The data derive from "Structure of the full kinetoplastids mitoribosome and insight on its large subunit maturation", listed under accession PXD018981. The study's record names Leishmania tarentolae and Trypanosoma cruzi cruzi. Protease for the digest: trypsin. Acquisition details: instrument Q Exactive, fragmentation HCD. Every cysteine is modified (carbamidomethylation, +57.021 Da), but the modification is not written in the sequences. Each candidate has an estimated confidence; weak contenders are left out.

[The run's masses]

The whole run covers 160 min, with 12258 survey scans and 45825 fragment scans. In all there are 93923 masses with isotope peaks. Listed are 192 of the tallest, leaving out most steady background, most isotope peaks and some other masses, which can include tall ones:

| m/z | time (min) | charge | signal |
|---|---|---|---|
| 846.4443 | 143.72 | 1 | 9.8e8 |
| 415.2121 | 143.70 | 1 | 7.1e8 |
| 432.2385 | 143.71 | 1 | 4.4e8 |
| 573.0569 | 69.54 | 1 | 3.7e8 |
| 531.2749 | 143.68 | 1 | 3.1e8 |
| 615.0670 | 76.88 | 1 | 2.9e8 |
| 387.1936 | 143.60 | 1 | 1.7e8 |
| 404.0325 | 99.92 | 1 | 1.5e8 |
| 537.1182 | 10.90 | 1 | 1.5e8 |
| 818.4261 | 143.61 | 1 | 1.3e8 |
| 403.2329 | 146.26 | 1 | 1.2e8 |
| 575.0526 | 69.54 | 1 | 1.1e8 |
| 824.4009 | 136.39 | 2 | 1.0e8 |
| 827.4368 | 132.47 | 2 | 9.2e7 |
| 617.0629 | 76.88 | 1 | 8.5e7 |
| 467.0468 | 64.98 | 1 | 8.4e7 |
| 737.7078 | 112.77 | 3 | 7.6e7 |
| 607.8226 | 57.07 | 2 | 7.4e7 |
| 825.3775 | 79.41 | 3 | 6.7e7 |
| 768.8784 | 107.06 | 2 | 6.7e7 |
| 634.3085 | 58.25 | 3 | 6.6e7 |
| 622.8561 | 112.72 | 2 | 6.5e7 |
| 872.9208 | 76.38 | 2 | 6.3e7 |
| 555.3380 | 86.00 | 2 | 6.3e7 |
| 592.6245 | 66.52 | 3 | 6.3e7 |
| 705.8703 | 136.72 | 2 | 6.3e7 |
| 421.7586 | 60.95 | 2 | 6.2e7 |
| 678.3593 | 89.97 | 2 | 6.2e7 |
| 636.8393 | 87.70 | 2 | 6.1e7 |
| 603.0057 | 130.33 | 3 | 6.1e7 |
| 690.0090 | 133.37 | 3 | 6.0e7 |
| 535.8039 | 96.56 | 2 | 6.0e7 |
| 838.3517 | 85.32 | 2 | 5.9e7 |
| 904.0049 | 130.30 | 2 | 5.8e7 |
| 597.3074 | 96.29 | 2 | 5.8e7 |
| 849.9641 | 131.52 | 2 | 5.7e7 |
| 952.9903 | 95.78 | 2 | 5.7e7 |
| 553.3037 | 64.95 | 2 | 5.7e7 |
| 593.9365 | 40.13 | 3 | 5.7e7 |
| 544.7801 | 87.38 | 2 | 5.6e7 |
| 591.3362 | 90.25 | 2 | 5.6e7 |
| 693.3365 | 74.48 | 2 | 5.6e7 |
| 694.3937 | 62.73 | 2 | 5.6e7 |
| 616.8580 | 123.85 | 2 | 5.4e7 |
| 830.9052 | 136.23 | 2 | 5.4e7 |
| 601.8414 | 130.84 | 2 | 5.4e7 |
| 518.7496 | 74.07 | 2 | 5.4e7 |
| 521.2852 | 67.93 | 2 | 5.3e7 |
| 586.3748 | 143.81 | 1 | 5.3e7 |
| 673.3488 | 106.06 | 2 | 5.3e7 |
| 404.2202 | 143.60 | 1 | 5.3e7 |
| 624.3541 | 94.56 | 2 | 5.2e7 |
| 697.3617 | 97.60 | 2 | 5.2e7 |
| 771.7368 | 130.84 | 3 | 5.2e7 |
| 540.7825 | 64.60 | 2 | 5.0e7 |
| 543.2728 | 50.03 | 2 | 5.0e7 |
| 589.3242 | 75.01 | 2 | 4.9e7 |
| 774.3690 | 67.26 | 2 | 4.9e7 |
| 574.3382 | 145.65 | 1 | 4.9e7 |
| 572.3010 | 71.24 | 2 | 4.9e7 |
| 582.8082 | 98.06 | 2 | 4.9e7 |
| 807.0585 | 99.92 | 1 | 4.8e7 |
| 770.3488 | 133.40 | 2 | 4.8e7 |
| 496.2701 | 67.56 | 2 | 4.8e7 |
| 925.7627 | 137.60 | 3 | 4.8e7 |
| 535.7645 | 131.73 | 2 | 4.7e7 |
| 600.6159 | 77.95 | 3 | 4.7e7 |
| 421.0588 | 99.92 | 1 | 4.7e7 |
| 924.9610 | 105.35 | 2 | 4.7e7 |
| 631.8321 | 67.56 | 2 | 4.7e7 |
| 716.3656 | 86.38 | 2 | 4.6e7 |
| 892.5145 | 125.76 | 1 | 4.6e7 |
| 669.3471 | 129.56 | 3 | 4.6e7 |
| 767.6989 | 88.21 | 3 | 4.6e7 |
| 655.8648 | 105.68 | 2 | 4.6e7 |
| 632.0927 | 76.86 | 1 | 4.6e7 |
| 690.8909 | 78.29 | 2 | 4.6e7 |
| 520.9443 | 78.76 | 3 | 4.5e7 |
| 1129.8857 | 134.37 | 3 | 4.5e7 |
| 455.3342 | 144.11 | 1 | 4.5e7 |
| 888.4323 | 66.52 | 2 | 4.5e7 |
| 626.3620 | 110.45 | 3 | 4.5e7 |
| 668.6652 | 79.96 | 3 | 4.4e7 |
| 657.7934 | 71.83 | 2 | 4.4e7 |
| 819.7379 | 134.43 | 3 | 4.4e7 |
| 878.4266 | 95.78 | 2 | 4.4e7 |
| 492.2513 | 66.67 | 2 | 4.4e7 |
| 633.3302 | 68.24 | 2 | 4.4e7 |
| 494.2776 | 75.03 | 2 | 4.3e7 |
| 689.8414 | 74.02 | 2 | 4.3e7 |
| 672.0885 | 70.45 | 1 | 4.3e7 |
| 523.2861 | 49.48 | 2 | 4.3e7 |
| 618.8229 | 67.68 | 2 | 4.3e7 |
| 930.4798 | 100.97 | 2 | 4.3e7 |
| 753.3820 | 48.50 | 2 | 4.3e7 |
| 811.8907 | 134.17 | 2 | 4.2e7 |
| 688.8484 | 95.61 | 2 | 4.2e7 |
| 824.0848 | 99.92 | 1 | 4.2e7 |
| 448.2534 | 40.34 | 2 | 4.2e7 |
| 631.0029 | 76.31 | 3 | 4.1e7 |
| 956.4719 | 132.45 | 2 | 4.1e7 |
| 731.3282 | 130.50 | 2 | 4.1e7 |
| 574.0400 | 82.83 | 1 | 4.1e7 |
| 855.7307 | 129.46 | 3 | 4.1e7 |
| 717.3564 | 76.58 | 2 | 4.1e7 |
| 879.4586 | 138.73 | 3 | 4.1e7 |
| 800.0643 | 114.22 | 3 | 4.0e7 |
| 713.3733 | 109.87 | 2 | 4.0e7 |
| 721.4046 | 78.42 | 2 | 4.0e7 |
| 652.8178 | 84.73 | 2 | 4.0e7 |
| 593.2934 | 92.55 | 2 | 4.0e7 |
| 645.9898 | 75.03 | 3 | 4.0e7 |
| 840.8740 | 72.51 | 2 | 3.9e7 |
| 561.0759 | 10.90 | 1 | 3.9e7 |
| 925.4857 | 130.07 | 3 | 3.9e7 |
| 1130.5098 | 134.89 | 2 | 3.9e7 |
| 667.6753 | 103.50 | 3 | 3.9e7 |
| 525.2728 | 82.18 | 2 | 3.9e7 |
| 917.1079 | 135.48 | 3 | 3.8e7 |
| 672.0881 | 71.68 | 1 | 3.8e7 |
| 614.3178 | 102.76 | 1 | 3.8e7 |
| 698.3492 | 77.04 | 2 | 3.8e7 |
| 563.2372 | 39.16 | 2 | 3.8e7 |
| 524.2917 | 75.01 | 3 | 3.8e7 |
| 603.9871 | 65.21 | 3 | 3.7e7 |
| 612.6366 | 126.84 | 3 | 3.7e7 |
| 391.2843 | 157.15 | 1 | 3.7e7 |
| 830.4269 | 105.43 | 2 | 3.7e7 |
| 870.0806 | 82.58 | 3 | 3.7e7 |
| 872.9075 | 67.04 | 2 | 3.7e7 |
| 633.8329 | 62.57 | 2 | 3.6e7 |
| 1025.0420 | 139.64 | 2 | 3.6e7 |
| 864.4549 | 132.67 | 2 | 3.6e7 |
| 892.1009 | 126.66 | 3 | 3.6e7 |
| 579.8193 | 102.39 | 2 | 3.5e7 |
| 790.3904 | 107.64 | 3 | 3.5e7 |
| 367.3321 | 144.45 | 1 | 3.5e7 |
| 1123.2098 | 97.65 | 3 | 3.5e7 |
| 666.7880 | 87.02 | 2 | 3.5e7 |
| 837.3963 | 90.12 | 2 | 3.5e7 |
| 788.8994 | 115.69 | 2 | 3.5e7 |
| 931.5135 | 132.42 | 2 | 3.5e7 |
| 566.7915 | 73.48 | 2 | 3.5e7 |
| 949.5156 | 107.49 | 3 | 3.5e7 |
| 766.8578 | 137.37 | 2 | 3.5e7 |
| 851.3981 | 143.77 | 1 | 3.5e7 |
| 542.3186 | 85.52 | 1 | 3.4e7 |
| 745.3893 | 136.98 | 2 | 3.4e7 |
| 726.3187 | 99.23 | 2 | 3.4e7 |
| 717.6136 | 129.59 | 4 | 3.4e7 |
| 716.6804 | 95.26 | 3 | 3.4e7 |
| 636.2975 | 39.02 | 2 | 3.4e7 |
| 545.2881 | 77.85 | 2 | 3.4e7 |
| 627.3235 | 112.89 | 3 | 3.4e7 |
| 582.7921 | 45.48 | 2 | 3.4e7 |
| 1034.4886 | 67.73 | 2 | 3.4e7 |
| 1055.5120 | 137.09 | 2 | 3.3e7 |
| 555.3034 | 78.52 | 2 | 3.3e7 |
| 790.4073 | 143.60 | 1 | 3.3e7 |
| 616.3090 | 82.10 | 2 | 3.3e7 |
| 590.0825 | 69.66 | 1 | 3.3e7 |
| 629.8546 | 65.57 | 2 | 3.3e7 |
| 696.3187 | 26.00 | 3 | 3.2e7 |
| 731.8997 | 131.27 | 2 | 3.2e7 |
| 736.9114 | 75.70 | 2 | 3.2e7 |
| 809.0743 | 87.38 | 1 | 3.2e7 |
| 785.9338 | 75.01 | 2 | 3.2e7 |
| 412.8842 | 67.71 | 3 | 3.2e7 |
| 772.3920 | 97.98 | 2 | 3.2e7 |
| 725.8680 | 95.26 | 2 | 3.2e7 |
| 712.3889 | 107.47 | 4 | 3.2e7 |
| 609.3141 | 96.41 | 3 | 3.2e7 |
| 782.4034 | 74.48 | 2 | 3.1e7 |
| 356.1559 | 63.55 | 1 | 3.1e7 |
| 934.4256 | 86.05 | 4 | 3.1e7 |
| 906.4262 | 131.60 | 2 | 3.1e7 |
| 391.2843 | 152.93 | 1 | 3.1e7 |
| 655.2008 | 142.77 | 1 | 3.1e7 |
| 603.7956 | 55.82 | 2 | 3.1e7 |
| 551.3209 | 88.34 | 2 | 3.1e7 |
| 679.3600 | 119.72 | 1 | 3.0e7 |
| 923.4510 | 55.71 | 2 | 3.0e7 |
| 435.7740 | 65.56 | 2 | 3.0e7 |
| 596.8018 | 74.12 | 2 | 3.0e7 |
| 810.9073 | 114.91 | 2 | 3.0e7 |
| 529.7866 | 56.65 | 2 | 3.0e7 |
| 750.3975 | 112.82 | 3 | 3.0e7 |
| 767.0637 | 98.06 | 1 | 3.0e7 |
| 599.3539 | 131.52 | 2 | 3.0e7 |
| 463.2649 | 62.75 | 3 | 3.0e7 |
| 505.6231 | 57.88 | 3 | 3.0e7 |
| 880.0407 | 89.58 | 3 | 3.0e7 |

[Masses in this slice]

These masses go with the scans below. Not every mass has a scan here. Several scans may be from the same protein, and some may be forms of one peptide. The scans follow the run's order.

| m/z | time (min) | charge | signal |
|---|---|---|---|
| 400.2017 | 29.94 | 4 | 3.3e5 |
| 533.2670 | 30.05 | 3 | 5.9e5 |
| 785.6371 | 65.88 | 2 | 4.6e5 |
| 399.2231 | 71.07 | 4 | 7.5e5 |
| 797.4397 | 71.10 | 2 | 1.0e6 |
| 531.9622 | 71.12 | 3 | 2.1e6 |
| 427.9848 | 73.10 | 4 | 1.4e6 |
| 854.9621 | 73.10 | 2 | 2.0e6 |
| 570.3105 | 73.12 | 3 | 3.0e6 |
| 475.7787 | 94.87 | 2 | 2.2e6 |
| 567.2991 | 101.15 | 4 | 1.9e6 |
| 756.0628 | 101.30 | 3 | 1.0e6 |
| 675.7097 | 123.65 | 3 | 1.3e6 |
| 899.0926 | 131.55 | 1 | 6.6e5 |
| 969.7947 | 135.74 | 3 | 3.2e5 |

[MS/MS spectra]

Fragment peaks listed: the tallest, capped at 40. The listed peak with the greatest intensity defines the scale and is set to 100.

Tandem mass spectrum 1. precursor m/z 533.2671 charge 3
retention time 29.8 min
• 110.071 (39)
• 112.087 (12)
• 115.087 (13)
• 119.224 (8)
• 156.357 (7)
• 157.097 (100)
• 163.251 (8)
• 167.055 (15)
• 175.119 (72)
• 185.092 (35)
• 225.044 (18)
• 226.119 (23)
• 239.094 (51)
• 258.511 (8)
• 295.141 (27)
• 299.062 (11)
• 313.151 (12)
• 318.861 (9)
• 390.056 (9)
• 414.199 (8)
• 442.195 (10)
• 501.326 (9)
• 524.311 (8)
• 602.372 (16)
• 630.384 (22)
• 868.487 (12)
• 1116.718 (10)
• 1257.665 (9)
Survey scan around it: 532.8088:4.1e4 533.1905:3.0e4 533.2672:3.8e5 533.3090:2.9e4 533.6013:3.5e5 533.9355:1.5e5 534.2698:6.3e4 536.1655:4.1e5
Explained peaks: 110.071: imm H; 112.087: imm R-NH3; 157.097: a2+; 175.119: y1+; 185.092: b2+; 226.119: internal PQ; 295.141: b3-H2O+; 313.151: b3+; 414.199: a4+; 442.195: b4+; 501.326: y4+; 602.372: y5+
Best hit: SPQEHCASVTAVRR
Est. probability: 90%
Close rivals: nothing close
Source protein: Uncharacterized protein (LtaPh_1604200, A0A640KEA1)

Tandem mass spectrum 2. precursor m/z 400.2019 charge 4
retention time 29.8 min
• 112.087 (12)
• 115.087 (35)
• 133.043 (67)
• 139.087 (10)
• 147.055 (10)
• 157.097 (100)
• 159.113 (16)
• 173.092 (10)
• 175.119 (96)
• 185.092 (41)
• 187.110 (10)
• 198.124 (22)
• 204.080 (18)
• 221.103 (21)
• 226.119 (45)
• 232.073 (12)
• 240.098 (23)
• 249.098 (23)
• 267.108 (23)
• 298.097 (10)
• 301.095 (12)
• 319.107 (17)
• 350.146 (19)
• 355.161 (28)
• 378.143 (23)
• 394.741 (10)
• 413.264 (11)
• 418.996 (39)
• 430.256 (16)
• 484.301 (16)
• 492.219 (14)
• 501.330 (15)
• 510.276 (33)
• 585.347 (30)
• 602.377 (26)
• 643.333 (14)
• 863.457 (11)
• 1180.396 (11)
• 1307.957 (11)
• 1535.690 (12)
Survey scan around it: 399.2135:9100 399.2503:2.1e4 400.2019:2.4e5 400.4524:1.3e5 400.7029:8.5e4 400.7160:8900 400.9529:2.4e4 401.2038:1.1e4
Same neutral mass as scan 1, at another charge and at about the same time. Recurring here: that scan's b2+, y1+, y4+ and y5+.
Explained peaks: 112.087: imm R-NH3; 133.043: imm C(cam); 157.097: a2+; 159.113: internal SV-CO; 173.092: internal TA; 175.119: y1+; 185.092: b2+; 187.110: internal SV; 198.124: internal PQ-CO; 204.080: internal CA-CO; 226.119: internal PQ; 232.073: internal CA; 249.098: internal EH-H2O; 267.108: internal EH; 298.097: internal HC; 301.095: internal CAS-H2O; 319.107: internal CAS; 355.161: internal PQE; 394.741: y7++; 413.264: y3-NH3+; 430.256: y8++; 484.301: y4-NH3+; 492.219: internal PQEH; 501.330: y4+; 510.276: y9++; 585.347: y5-NH3+; 602.377: y5+; 643.333: y11++
Best hit: SPQEHCASVTAVRR
Est. probability: 99%
Close rivals: nothing close
Source protein: Uncharacterized protein (LtaPh_1604200, A0A640KEA1)

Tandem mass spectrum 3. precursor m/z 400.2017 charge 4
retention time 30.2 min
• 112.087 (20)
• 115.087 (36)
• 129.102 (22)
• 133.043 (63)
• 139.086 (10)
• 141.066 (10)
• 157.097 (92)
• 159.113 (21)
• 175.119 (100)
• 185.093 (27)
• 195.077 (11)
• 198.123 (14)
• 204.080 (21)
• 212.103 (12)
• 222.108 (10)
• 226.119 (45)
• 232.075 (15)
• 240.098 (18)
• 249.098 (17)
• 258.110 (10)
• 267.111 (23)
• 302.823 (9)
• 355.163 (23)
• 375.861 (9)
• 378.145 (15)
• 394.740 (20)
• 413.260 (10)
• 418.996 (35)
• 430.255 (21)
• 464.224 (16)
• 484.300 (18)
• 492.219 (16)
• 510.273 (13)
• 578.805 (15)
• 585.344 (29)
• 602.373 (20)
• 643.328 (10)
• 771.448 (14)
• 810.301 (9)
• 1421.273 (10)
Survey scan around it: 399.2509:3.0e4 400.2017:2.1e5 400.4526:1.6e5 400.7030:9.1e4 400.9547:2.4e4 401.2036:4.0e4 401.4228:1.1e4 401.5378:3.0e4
The same precursor as scan 2 and at about the same time. Recurring here: that scan's b2+, y1+, y5+, y7++, y8++, y9++ and y11++.
Explained peaks: 112.087: imm R-NH3; 133.043: imm C(cam); 157.097: a2+; 175.119: y1+; 185.093: b2+; 198.123: internal PQ-CO; 204.080: internal CA-CO; 226.119: internal PQ; 232.075: internal CA; 240.098: internal QE-H2O; 249.098: internal EH-H2O; 258.110: internal QE; 267.111: internal EH; 355.163: internal PQE; 394.740: y7++; 413.260: y3-NH3+; 430.255: y8++; 484.300: y4-NH3+; 492.219: internal PQEH; 510.273: y9++; 578.805: y10++; 585.344: y5-NH3+; 602.373: y5+; 643.328: y11++; 771.448: y7-NH3+
Best hit: SPQEHCASVTAVRR
Est. probability: 99%
Close rivals: nothing close
Source protein: Uncharacterized protein (LtaPh_1604200, A0A640KEA1)

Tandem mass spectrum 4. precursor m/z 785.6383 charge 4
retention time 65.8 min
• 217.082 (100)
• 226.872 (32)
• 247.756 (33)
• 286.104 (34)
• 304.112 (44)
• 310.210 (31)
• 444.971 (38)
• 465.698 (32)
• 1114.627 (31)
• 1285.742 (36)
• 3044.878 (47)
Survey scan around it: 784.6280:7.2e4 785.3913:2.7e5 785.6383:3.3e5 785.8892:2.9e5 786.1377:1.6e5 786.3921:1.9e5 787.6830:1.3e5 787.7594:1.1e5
Explained peaks: 217.082: b2+; 286.104: b3-H2O+; 304.112: b3+
Best hit: SESEDVTDQPAATHIRVEARQPQWTMR isolated at M+1
Est. probability: 25%
Close rivals: nothing close
Source protein: Retrotransposon hot spot (RHS) protein (ECC02_012120, A0A7J6XLR7, Trypanosoma cruzi), if the peptide is right

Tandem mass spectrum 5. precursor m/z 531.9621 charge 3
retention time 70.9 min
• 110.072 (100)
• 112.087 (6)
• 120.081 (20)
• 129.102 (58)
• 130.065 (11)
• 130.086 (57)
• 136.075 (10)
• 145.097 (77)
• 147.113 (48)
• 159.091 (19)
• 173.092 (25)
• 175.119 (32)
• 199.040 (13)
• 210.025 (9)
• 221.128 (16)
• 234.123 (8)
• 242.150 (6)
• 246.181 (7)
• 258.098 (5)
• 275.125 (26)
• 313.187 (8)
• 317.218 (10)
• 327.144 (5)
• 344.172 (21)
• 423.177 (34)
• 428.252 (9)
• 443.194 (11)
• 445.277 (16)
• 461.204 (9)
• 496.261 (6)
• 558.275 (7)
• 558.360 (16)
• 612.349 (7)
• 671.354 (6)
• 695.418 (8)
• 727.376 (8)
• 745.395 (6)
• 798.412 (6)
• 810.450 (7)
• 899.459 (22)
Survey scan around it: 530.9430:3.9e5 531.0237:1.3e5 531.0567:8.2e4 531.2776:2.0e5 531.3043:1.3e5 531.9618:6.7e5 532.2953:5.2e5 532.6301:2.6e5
Explained peaks: 110.072: imm H; 112.087: imm R-NH3; 129.102: y1-H2O+; 130.086: y1-NH3+; 145.097: a2+; 147.113: y1+; 173.092: b2+; 242.150: internal IQ; 246.181: y2+; 313.187: internal IQA; 317.218: y3+; 428.252: y4-NH3+; 445.277: y4+; 558.360: y5+; 671.354: b6+; 695.418: y6+; 810.450: y7+; 899.459: b8+
Best hit: TADNRIIDHIQAVK
Est. probability: 99%
Close rivals: nothing close
Source protein: Ribosomal protein S8 (LtaPh_1808100, A0A640KDX6)

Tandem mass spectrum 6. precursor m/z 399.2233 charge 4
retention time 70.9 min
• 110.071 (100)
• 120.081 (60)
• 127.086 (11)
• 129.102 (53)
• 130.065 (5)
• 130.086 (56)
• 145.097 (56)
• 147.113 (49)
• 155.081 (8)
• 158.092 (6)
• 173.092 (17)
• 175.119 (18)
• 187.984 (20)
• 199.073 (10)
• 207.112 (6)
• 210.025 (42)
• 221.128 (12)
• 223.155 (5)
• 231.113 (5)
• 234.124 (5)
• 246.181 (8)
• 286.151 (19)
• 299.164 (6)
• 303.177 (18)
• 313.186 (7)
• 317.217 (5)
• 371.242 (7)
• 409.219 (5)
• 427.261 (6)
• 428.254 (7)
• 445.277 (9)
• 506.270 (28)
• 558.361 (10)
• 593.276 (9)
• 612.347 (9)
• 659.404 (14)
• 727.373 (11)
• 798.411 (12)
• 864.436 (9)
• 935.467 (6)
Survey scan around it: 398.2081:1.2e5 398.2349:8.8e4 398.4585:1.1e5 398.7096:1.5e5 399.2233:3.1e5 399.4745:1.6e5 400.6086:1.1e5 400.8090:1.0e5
The same neutral mass as scan 5, at another charge and at about the same time. Shared peaks include that scan's b2+, y1+, y2+, y3+, y4+ and y5+.
Explained peaks: 110.071: imm H; 129.102: y1-H2O+; 130.086: y1-NH3+; 145.097: a2+; 147.113: y1+; 155.081: b2-H2O+; 173.092: b2+; 246.181: y2+; 313.186: internal IQA; 317.217: y3+; 428.254: y4-NH3+; 445.277: y4+; 558.361: y5+
Best hit: TADNRIIDHIQAVK
Est. probability: 90%
Close rivals: nothing close
Source protein: Ribosomal protein S8 (LtaPh_1808100, A0A640KDX6)

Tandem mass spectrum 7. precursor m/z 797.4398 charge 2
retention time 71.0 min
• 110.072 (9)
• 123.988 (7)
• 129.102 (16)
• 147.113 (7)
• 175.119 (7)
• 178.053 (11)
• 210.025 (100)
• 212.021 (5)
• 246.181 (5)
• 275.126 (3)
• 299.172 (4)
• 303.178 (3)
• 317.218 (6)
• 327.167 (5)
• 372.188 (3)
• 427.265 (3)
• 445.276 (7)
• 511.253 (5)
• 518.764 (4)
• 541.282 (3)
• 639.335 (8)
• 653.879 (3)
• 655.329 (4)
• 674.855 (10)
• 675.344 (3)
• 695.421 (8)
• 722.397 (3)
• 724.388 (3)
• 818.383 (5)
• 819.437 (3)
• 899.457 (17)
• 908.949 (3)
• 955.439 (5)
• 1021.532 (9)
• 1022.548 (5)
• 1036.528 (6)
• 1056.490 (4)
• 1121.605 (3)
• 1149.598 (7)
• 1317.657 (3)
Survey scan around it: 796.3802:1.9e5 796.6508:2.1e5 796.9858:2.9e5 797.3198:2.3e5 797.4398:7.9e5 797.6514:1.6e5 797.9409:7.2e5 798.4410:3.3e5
The same neutral mass as scan 5, at another charge and at about the same time. The peaks in common include that scan's b8+, y1+, y2+, y3+, y4+ and y6+.
Explained peaks: 110.072: imm H; 129.102: y1-H2O+; 147.113: y1+; 246.181: y2+; 299.172: internal QAV; 317.218: y3+; 427.265: y4-H2O+; 445.276: y4+; 518.764: b9++; 639.335: b11++; 653.879: y11++; 674.855: b12++; 695.421: y6+; 724.388: b13++; 899.457: b8+; 1036.528: b9+; 1121.605: a10+; 1149.598: b10+
Best hit: TADNRIIDHIQAVK
Est. probability: 99%
Close rivals: nothing close
Source protein: Ribosomal protein S8 (LtaPh_1808100, A0A640KDX6)

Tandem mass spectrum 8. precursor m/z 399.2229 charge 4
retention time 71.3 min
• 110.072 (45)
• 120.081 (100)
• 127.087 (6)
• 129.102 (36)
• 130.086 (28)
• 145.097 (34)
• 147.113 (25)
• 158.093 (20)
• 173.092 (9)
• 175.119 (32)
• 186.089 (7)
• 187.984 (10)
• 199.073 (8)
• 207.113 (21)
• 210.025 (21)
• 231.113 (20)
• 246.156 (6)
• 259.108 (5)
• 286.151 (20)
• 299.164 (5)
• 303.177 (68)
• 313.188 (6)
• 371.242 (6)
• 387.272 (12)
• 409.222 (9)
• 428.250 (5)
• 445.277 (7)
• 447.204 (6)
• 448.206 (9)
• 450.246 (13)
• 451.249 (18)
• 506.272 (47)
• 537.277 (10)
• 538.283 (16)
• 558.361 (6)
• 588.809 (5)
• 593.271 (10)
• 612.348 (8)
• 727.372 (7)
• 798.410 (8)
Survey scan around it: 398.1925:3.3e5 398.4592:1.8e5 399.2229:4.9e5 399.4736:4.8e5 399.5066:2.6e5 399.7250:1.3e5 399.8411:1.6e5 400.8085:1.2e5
The same precursor as scan 6 and at about the same time. The peaks in common include that scan's b2+, y1+, y4+ and y5+.
Explained peaks: 110.072: imm H; 129.102: y1-H2O+; 130.086: y1-NH3+; 145.097: a2+; 147.113: y1+; 173.092: b2+; 313.188: internal IQA; 428.250: y4-NH3+; 445.277: y4+; 450.246: internal HIQA; 558.361: y5+
Best hit: TADNRIIDHIQAVK
Est. probability: 90%
Close rivals: nothing close
Source protein: Ribosomal protein S8 (LtaPh_1808100, A0A640KDX6)

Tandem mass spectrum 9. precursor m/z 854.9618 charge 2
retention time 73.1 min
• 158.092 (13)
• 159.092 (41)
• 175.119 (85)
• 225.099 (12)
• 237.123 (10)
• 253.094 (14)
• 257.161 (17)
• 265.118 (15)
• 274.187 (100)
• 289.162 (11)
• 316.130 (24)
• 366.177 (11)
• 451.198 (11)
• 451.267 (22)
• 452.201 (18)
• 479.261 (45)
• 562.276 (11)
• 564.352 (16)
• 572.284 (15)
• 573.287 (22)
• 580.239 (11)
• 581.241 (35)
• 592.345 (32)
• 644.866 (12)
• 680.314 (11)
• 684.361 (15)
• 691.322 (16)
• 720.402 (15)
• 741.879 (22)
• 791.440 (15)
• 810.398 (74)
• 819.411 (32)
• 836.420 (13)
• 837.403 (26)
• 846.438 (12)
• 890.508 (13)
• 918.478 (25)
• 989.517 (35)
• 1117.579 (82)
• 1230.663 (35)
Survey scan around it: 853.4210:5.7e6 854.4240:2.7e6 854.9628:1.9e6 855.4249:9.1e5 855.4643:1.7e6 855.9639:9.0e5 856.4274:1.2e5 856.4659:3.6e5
Explained peaks: 158.092: y1-NH3+; 175.119: y1+; 225.099: internal DH-CO; 253.094: internal DH; 289.162: y3+; 366.177: internal IDH; 451.267: a4+; 479.261: b4+; 562.276: y5+; 564.352: a5+; 592.345: b5+; 684.361: y12++; 691.322: y6+; 720.402: b6+; 741.879: y13++; 791.440: b7+; 819.411: y7+; 890.508: b8+; 918.478: y8+; 989.517: y9+; 1117.579: y10+; 1230.663: y11+
Best hit: IIDHIQAVKECIGGR
Est. probability: 99%
Close rivals: nothing close
Source protein: Ribosomal protein S8 (LtaPh_1808100, A0A640KDX6)

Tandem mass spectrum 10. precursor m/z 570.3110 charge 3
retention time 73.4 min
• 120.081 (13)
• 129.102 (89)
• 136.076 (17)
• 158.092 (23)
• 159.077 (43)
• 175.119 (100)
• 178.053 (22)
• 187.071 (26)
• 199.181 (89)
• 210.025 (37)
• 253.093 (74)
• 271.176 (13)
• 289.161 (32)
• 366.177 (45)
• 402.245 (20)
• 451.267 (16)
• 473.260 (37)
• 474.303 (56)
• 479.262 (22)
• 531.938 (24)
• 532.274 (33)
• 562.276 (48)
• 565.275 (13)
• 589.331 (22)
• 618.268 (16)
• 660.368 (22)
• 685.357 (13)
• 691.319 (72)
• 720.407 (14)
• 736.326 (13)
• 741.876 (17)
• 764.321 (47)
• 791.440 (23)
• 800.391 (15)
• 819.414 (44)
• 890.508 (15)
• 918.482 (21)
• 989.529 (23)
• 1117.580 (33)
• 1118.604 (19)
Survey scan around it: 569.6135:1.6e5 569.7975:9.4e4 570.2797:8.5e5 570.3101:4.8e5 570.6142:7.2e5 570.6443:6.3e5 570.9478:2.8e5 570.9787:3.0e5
Same neutral mass as scan 9, at another charge and at about the same time. The peaks in common include that scan's y1+, y3+, y5+, y6+, y7+, y8+, y10+ and y13++.
Explained peaks: 158.092: y1-NH3+; 175.119: y1+; 199.181: a2+; 253.093: internal DH; 289.161: y3+; 366.177: internal IDH; 402.245: y4+; 451.267: a4+; 479.262: b4+; 562.276: y5+; 691.319: y6+; 720.407: b6+; 741.876: y13++; 791.440: b7+; 819.414: y7+; 890.508: b8+; 918.482: y8+; 1117.580: y10+
Best hit: IIDHIQAVKECIGGR
Est. probability: 99%
Close rivals: nothing close
Source protein: Ribosomal protein S8 (LtaPh_1808100, A0A640KDX6)
Looks chimeric with: DAERYEERADSVLR [z=3] - 187.071: b2+; 474.303: y4+; 589.331: y5+; 660.368: y6+; 764.321: b6+

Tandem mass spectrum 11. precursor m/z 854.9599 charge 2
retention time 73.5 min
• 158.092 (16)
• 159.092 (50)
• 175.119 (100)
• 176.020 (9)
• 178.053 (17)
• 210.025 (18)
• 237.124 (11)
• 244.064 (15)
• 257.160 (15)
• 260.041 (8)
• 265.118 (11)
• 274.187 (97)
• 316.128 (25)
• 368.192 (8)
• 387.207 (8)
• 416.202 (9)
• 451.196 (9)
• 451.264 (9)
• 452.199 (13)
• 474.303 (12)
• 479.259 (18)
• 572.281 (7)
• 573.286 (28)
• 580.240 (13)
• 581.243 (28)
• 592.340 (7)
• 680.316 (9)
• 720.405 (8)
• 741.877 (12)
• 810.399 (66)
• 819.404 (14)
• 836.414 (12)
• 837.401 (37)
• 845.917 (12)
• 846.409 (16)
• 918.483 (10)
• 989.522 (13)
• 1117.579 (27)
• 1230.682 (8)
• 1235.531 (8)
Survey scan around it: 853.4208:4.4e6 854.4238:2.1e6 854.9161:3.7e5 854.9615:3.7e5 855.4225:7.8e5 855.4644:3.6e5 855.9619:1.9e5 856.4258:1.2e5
Same precursor as scan 9 and at about the same time. Recurring here: that scan's b4+, b5+, b6+, y1+, y8+, y9+, y10+ and y13++.
Explained peaks: 158.092: y1-NH3+; 175.119: y1+; 451.264: a4+; 479.259: b4+; 592.340: b5+; 720.405: b6+; 741.877: y13++; 918.483: y8+; 989.522: y9+; 1117.579: y10+
Best hit: IIDHIQAVKECIGGR
Est. probability: 99%
Close rivals: nothing close
Source protein: Ribosomal protein S8 (LtaPh_1808100, A0A640KDX6)

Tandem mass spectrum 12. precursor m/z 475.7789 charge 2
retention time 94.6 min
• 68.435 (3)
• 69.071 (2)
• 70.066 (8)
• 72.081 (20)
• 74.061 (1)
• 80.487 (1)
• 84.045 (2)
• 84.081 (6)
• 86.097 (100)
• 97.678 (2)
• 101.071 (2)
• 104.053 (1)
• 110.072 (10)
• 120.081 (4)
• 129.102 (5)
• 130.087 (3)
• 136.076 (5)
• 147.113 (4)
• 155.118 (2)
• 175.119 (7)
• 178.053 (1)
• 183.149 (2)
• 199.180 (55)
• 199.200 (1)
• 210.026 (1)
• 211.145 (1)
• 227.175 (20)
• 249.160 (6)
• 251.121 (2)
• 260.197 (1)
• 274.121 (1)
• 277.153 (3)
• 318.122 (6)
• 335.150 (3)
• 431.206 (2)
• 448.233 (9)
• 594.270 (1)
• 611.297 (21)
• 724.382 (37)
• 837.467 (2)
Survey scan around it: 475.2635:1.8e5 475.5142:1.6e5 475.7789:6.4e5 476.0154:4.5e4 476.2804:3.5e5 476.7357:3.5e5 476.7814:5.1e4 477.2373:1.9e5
Explained peaks: 86.097: imm L/I; 136.076: imm Y; 175.119: y1+; 199.180: a2+; 227.175: b2+; 249.160: internal IY-CO; 274.121: internal IC; 277.153: internal IY; 318.122: y2-NH3+; 335.150: y2+; 431.206: y3-NH3+; 448.233: y3+; 594.270: y4-NH3+; 611.297: y4+; 724.382: y5+; 837.467: y6+
Best hit: LIIYICR
Est. probability: 99%
Close rivals: nothing close
Source protein: Ribosomal protein S8 (LtaPh_1808100, A0A640KDX6)

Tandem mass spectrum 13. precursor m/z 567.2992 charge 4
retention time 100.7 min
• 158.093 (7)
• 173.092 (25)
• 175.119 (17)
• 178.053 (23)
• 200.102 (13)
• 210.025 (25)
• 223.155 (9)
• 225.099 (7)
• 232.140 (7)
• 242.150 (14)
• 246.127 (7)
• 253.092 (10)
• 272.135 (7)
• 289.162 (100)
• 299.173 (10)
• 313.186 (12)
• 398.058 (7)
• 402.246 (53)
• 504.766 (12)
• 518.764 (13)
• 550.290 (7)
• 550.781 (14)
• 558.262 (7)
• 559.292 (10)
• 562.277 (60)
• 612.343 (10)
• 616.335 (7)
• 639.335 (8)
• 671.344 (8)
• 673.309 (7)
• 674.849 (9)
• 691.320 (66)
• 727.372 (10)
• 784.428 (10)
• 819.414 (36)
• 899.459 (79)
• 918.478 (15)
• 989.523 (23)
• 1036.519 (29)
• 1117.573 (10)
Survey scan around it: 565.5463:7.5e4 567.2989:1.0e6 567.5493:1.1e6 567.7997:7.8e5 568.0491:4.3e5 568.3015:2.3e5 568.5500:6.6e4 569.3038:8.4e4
Compared with scan 10, this peptide measures about 557.26 Da heavier. Shared peaks include scan 10's y1+, y3+, y4+, y5+, y6+, y7+, y8+ and y10+. Moved by the same mass: scan 10's b4+ to 1036.519 (b9+ here).
Explained peaks: 158.093: y1-NH3+; 173.092: b2+; 175.119: y1+; 200.102: internal QA; 225.099: internal DH-CO; 232.140: y2+; 242.150: internal IQ; 253.092: internal DH; 272.135: y3-NH3+; 289.162: y3+; 299.173: internal QAV; 313.186: internal IQA; 402.246: y4+; 518.764: b9++; 550.290: y10-H2O++; 550.781: y10-NH3++; 558.262: b5+; 559.292: y10++; 562.277: y5+; 639.335: b11++; 671.344: b6+; 673.309: y6-H2O+; 674.849: b12++; 691.320: y6+; 784.428: b7+; 819.414: y7+; 899.459: b8+; 918.478: y8+; 989.523: y9+; 1036.519: b9+; 1117.573: y10+
Best hit: TADNRIIDHIQAVKECIGGR
Est. probability: 99%
Close rivals: nothing close
Source protein: Ribosomal protein S8 (LtaPh_1808100, A0A640KDX6)

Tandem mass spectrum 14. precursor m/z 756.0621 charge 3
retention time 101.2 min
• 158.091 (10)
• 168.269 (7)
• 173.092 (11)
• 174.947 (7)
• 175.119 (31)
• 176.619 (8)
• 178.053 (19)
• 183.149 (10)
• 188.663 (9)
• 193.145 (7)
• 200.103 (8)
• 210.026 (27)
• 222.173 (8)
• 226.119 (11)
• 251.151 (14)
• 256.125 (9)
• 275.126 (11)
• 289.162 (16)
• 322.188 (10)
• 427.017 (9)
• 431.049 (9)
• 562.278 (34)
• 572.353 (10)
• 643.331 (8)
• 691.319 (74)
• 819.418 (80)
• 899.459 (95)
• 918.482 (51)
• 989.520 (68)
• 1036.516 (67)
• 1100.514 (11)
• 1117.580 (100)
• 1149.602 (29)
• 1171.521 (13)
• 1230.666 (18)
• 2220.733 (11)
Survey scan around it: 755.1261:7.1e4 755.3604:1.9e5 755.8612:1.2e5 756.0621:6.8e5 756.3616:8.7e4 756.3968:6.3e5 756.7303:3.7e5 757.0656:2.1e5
The same neutral mass as scan 13, at another charge and at about the same time. Recurring here: that scan's y1+, y3+, y5+, y6+, y7+, y8+, y9+ and y10+.
Explained peaks: 158.091: y1-NH3+; 173.092: b2+; 175.119: y1+; 200.103: internal QA; 251.151: internal HI; 289.162: y3+; 562.278: y5+; 691.319: y6+; 819.418: y7+; 899.459: b8+; 918.482: y8+; 989.520: y9+; 1036.516: b9+; 1117.580: y10+; 1149.602: b10+; 1230.666: y11+
Best hit: TADNRIIDHIQAVKECIGGR
Est. probability: 99%
Close rivals: nothing close
Source protein: Ribosomal protein S8 (LtaPh_1808100, A0A640KDX6)

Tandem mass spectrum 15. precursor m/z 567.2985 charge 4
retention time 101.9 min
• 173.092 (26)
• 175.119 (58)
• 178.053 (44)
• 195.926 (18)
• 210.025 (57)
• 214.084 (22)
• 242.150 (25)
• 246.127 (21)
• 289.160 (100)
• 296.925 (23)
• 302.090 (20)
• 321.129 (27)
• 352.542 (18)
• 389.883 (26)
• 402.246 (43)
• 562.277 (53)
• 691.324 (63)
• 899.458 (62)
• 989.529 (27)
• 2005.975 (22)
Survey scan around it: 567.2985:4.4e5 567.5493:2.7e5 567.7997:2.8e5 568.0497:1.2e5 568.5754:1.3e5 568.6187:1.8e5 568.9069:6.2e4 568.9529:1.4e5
Same neutral mass as scan 14, in a different charge state. Shared peaks include that scan's b2+, b8+, y1+, y3+, y5+, y6+ and y9+.
Explained peaks: 173.092: b2+; 175.119: y1+; 242.150: internal IQ; 289.160: y3+; 402.246: y4+; 562.277: y5+; 691.324: y6+; 899.458: b8+; 989.529: y9+
Best hit: TADNRIIDHIQAVKECIGGR
Est. probability: 90%
Close rivals: nothing close
Source protein: Ribosomal protein S8 (LtaPh_1808100, A0A640KDX6)

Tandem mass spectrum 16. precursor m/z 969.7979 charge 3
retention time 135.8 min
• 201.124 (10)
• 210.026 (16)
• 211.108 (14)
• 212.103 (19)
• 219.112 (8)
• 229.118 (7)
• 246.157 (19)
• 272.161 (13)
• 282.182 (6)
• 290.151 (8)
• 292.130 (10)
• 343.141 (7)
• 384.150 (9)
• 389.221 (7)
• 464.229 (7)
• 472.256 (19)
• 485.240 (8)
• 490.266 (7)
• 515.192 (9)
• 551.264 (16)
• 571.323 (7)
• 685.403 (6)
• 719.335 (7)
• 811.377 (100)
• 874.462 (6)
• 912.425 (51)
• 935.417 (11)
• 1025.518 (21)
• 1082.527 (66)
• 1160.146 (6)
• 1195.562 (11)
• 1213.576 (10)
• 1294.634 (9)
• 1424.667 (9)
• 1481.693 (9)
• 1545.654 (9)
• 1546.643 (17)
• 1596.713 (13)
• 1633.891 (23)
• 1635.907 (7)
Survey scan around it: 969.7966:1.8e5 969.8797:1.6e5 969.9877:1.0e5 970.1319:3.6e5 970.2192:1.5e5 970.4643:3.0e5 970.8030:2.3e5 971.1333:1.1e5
Explained peaks: no ion series assigned
Best hit: not identified

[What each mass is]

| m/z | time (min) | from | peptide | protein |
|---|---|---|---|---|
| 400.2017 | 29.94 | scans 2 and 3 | SPQEHCASVTAVRR | Uncharacterized protein (A0A640KEA1) |
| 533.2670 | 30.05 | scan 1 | SPQEHCASVTAVRR | Uncharacterized protein (A0A640KEA1) |
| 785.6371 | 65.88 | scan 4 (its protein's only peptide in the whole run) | SESEDVTDQPAATHIRVEARQPQWTMR isolated at M+1 (only a guess) | Retrotransposon hot spot (RHS) protein (A0A7J6XLR7), if the peptide is right (rests on one peptide) |
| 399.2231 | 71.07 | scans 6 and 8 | TADNRIIDHIQAVK | Ribosomal protein S8 (A0A640KDX6) |
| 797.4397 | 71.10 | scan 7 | TADNRIIDHIQAVK | Ribosomal protein S8 (A0A640KDX6) |
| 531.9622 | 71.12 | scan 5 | TADNRIIDHIQAVK | Ribosomal protein S8 (A0A640KDX6) |
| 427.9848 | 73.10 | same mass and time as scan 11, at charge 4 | IIDHIQAVKECIGGR | Ribosomal protein S8 (A0A640KDX6) |
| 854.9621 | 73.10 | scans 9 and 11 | IIDHIQAVKECIGGR | Ribosomal protein S8 (A0A640KDX6) |
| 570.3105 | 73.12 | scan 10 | IIDHIQAVKECIGGR | Ribosomal protein S8 (A0A640KDX6) |
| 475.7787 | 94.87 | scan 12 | LIIYICR | Ribosomal protein S8 (A0A640KDX6) |
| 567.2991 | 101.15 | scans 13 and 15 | TADNRIIDHIQAVKECIGGR | Ribosomal protein S8 (A0A640KDX6) |
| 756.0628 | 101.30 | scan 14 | TADNRIIDHIQAVKECIGGR | Ribosomal protein S8 (A0A640KDX6) |
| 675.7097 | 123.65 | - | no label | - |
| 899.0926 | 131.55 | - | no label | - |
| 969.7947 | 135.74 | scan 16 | no label | - |

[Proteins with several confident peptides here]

- Scans 5, 6, 7, 8, 9, 10, 11, 12, 13, 14 and 15: 4 peptides of Ribosomal protein S8 (LtaPh_1808100, A0A640KDX6). These scans cover residues 273-299 of its 305 residues.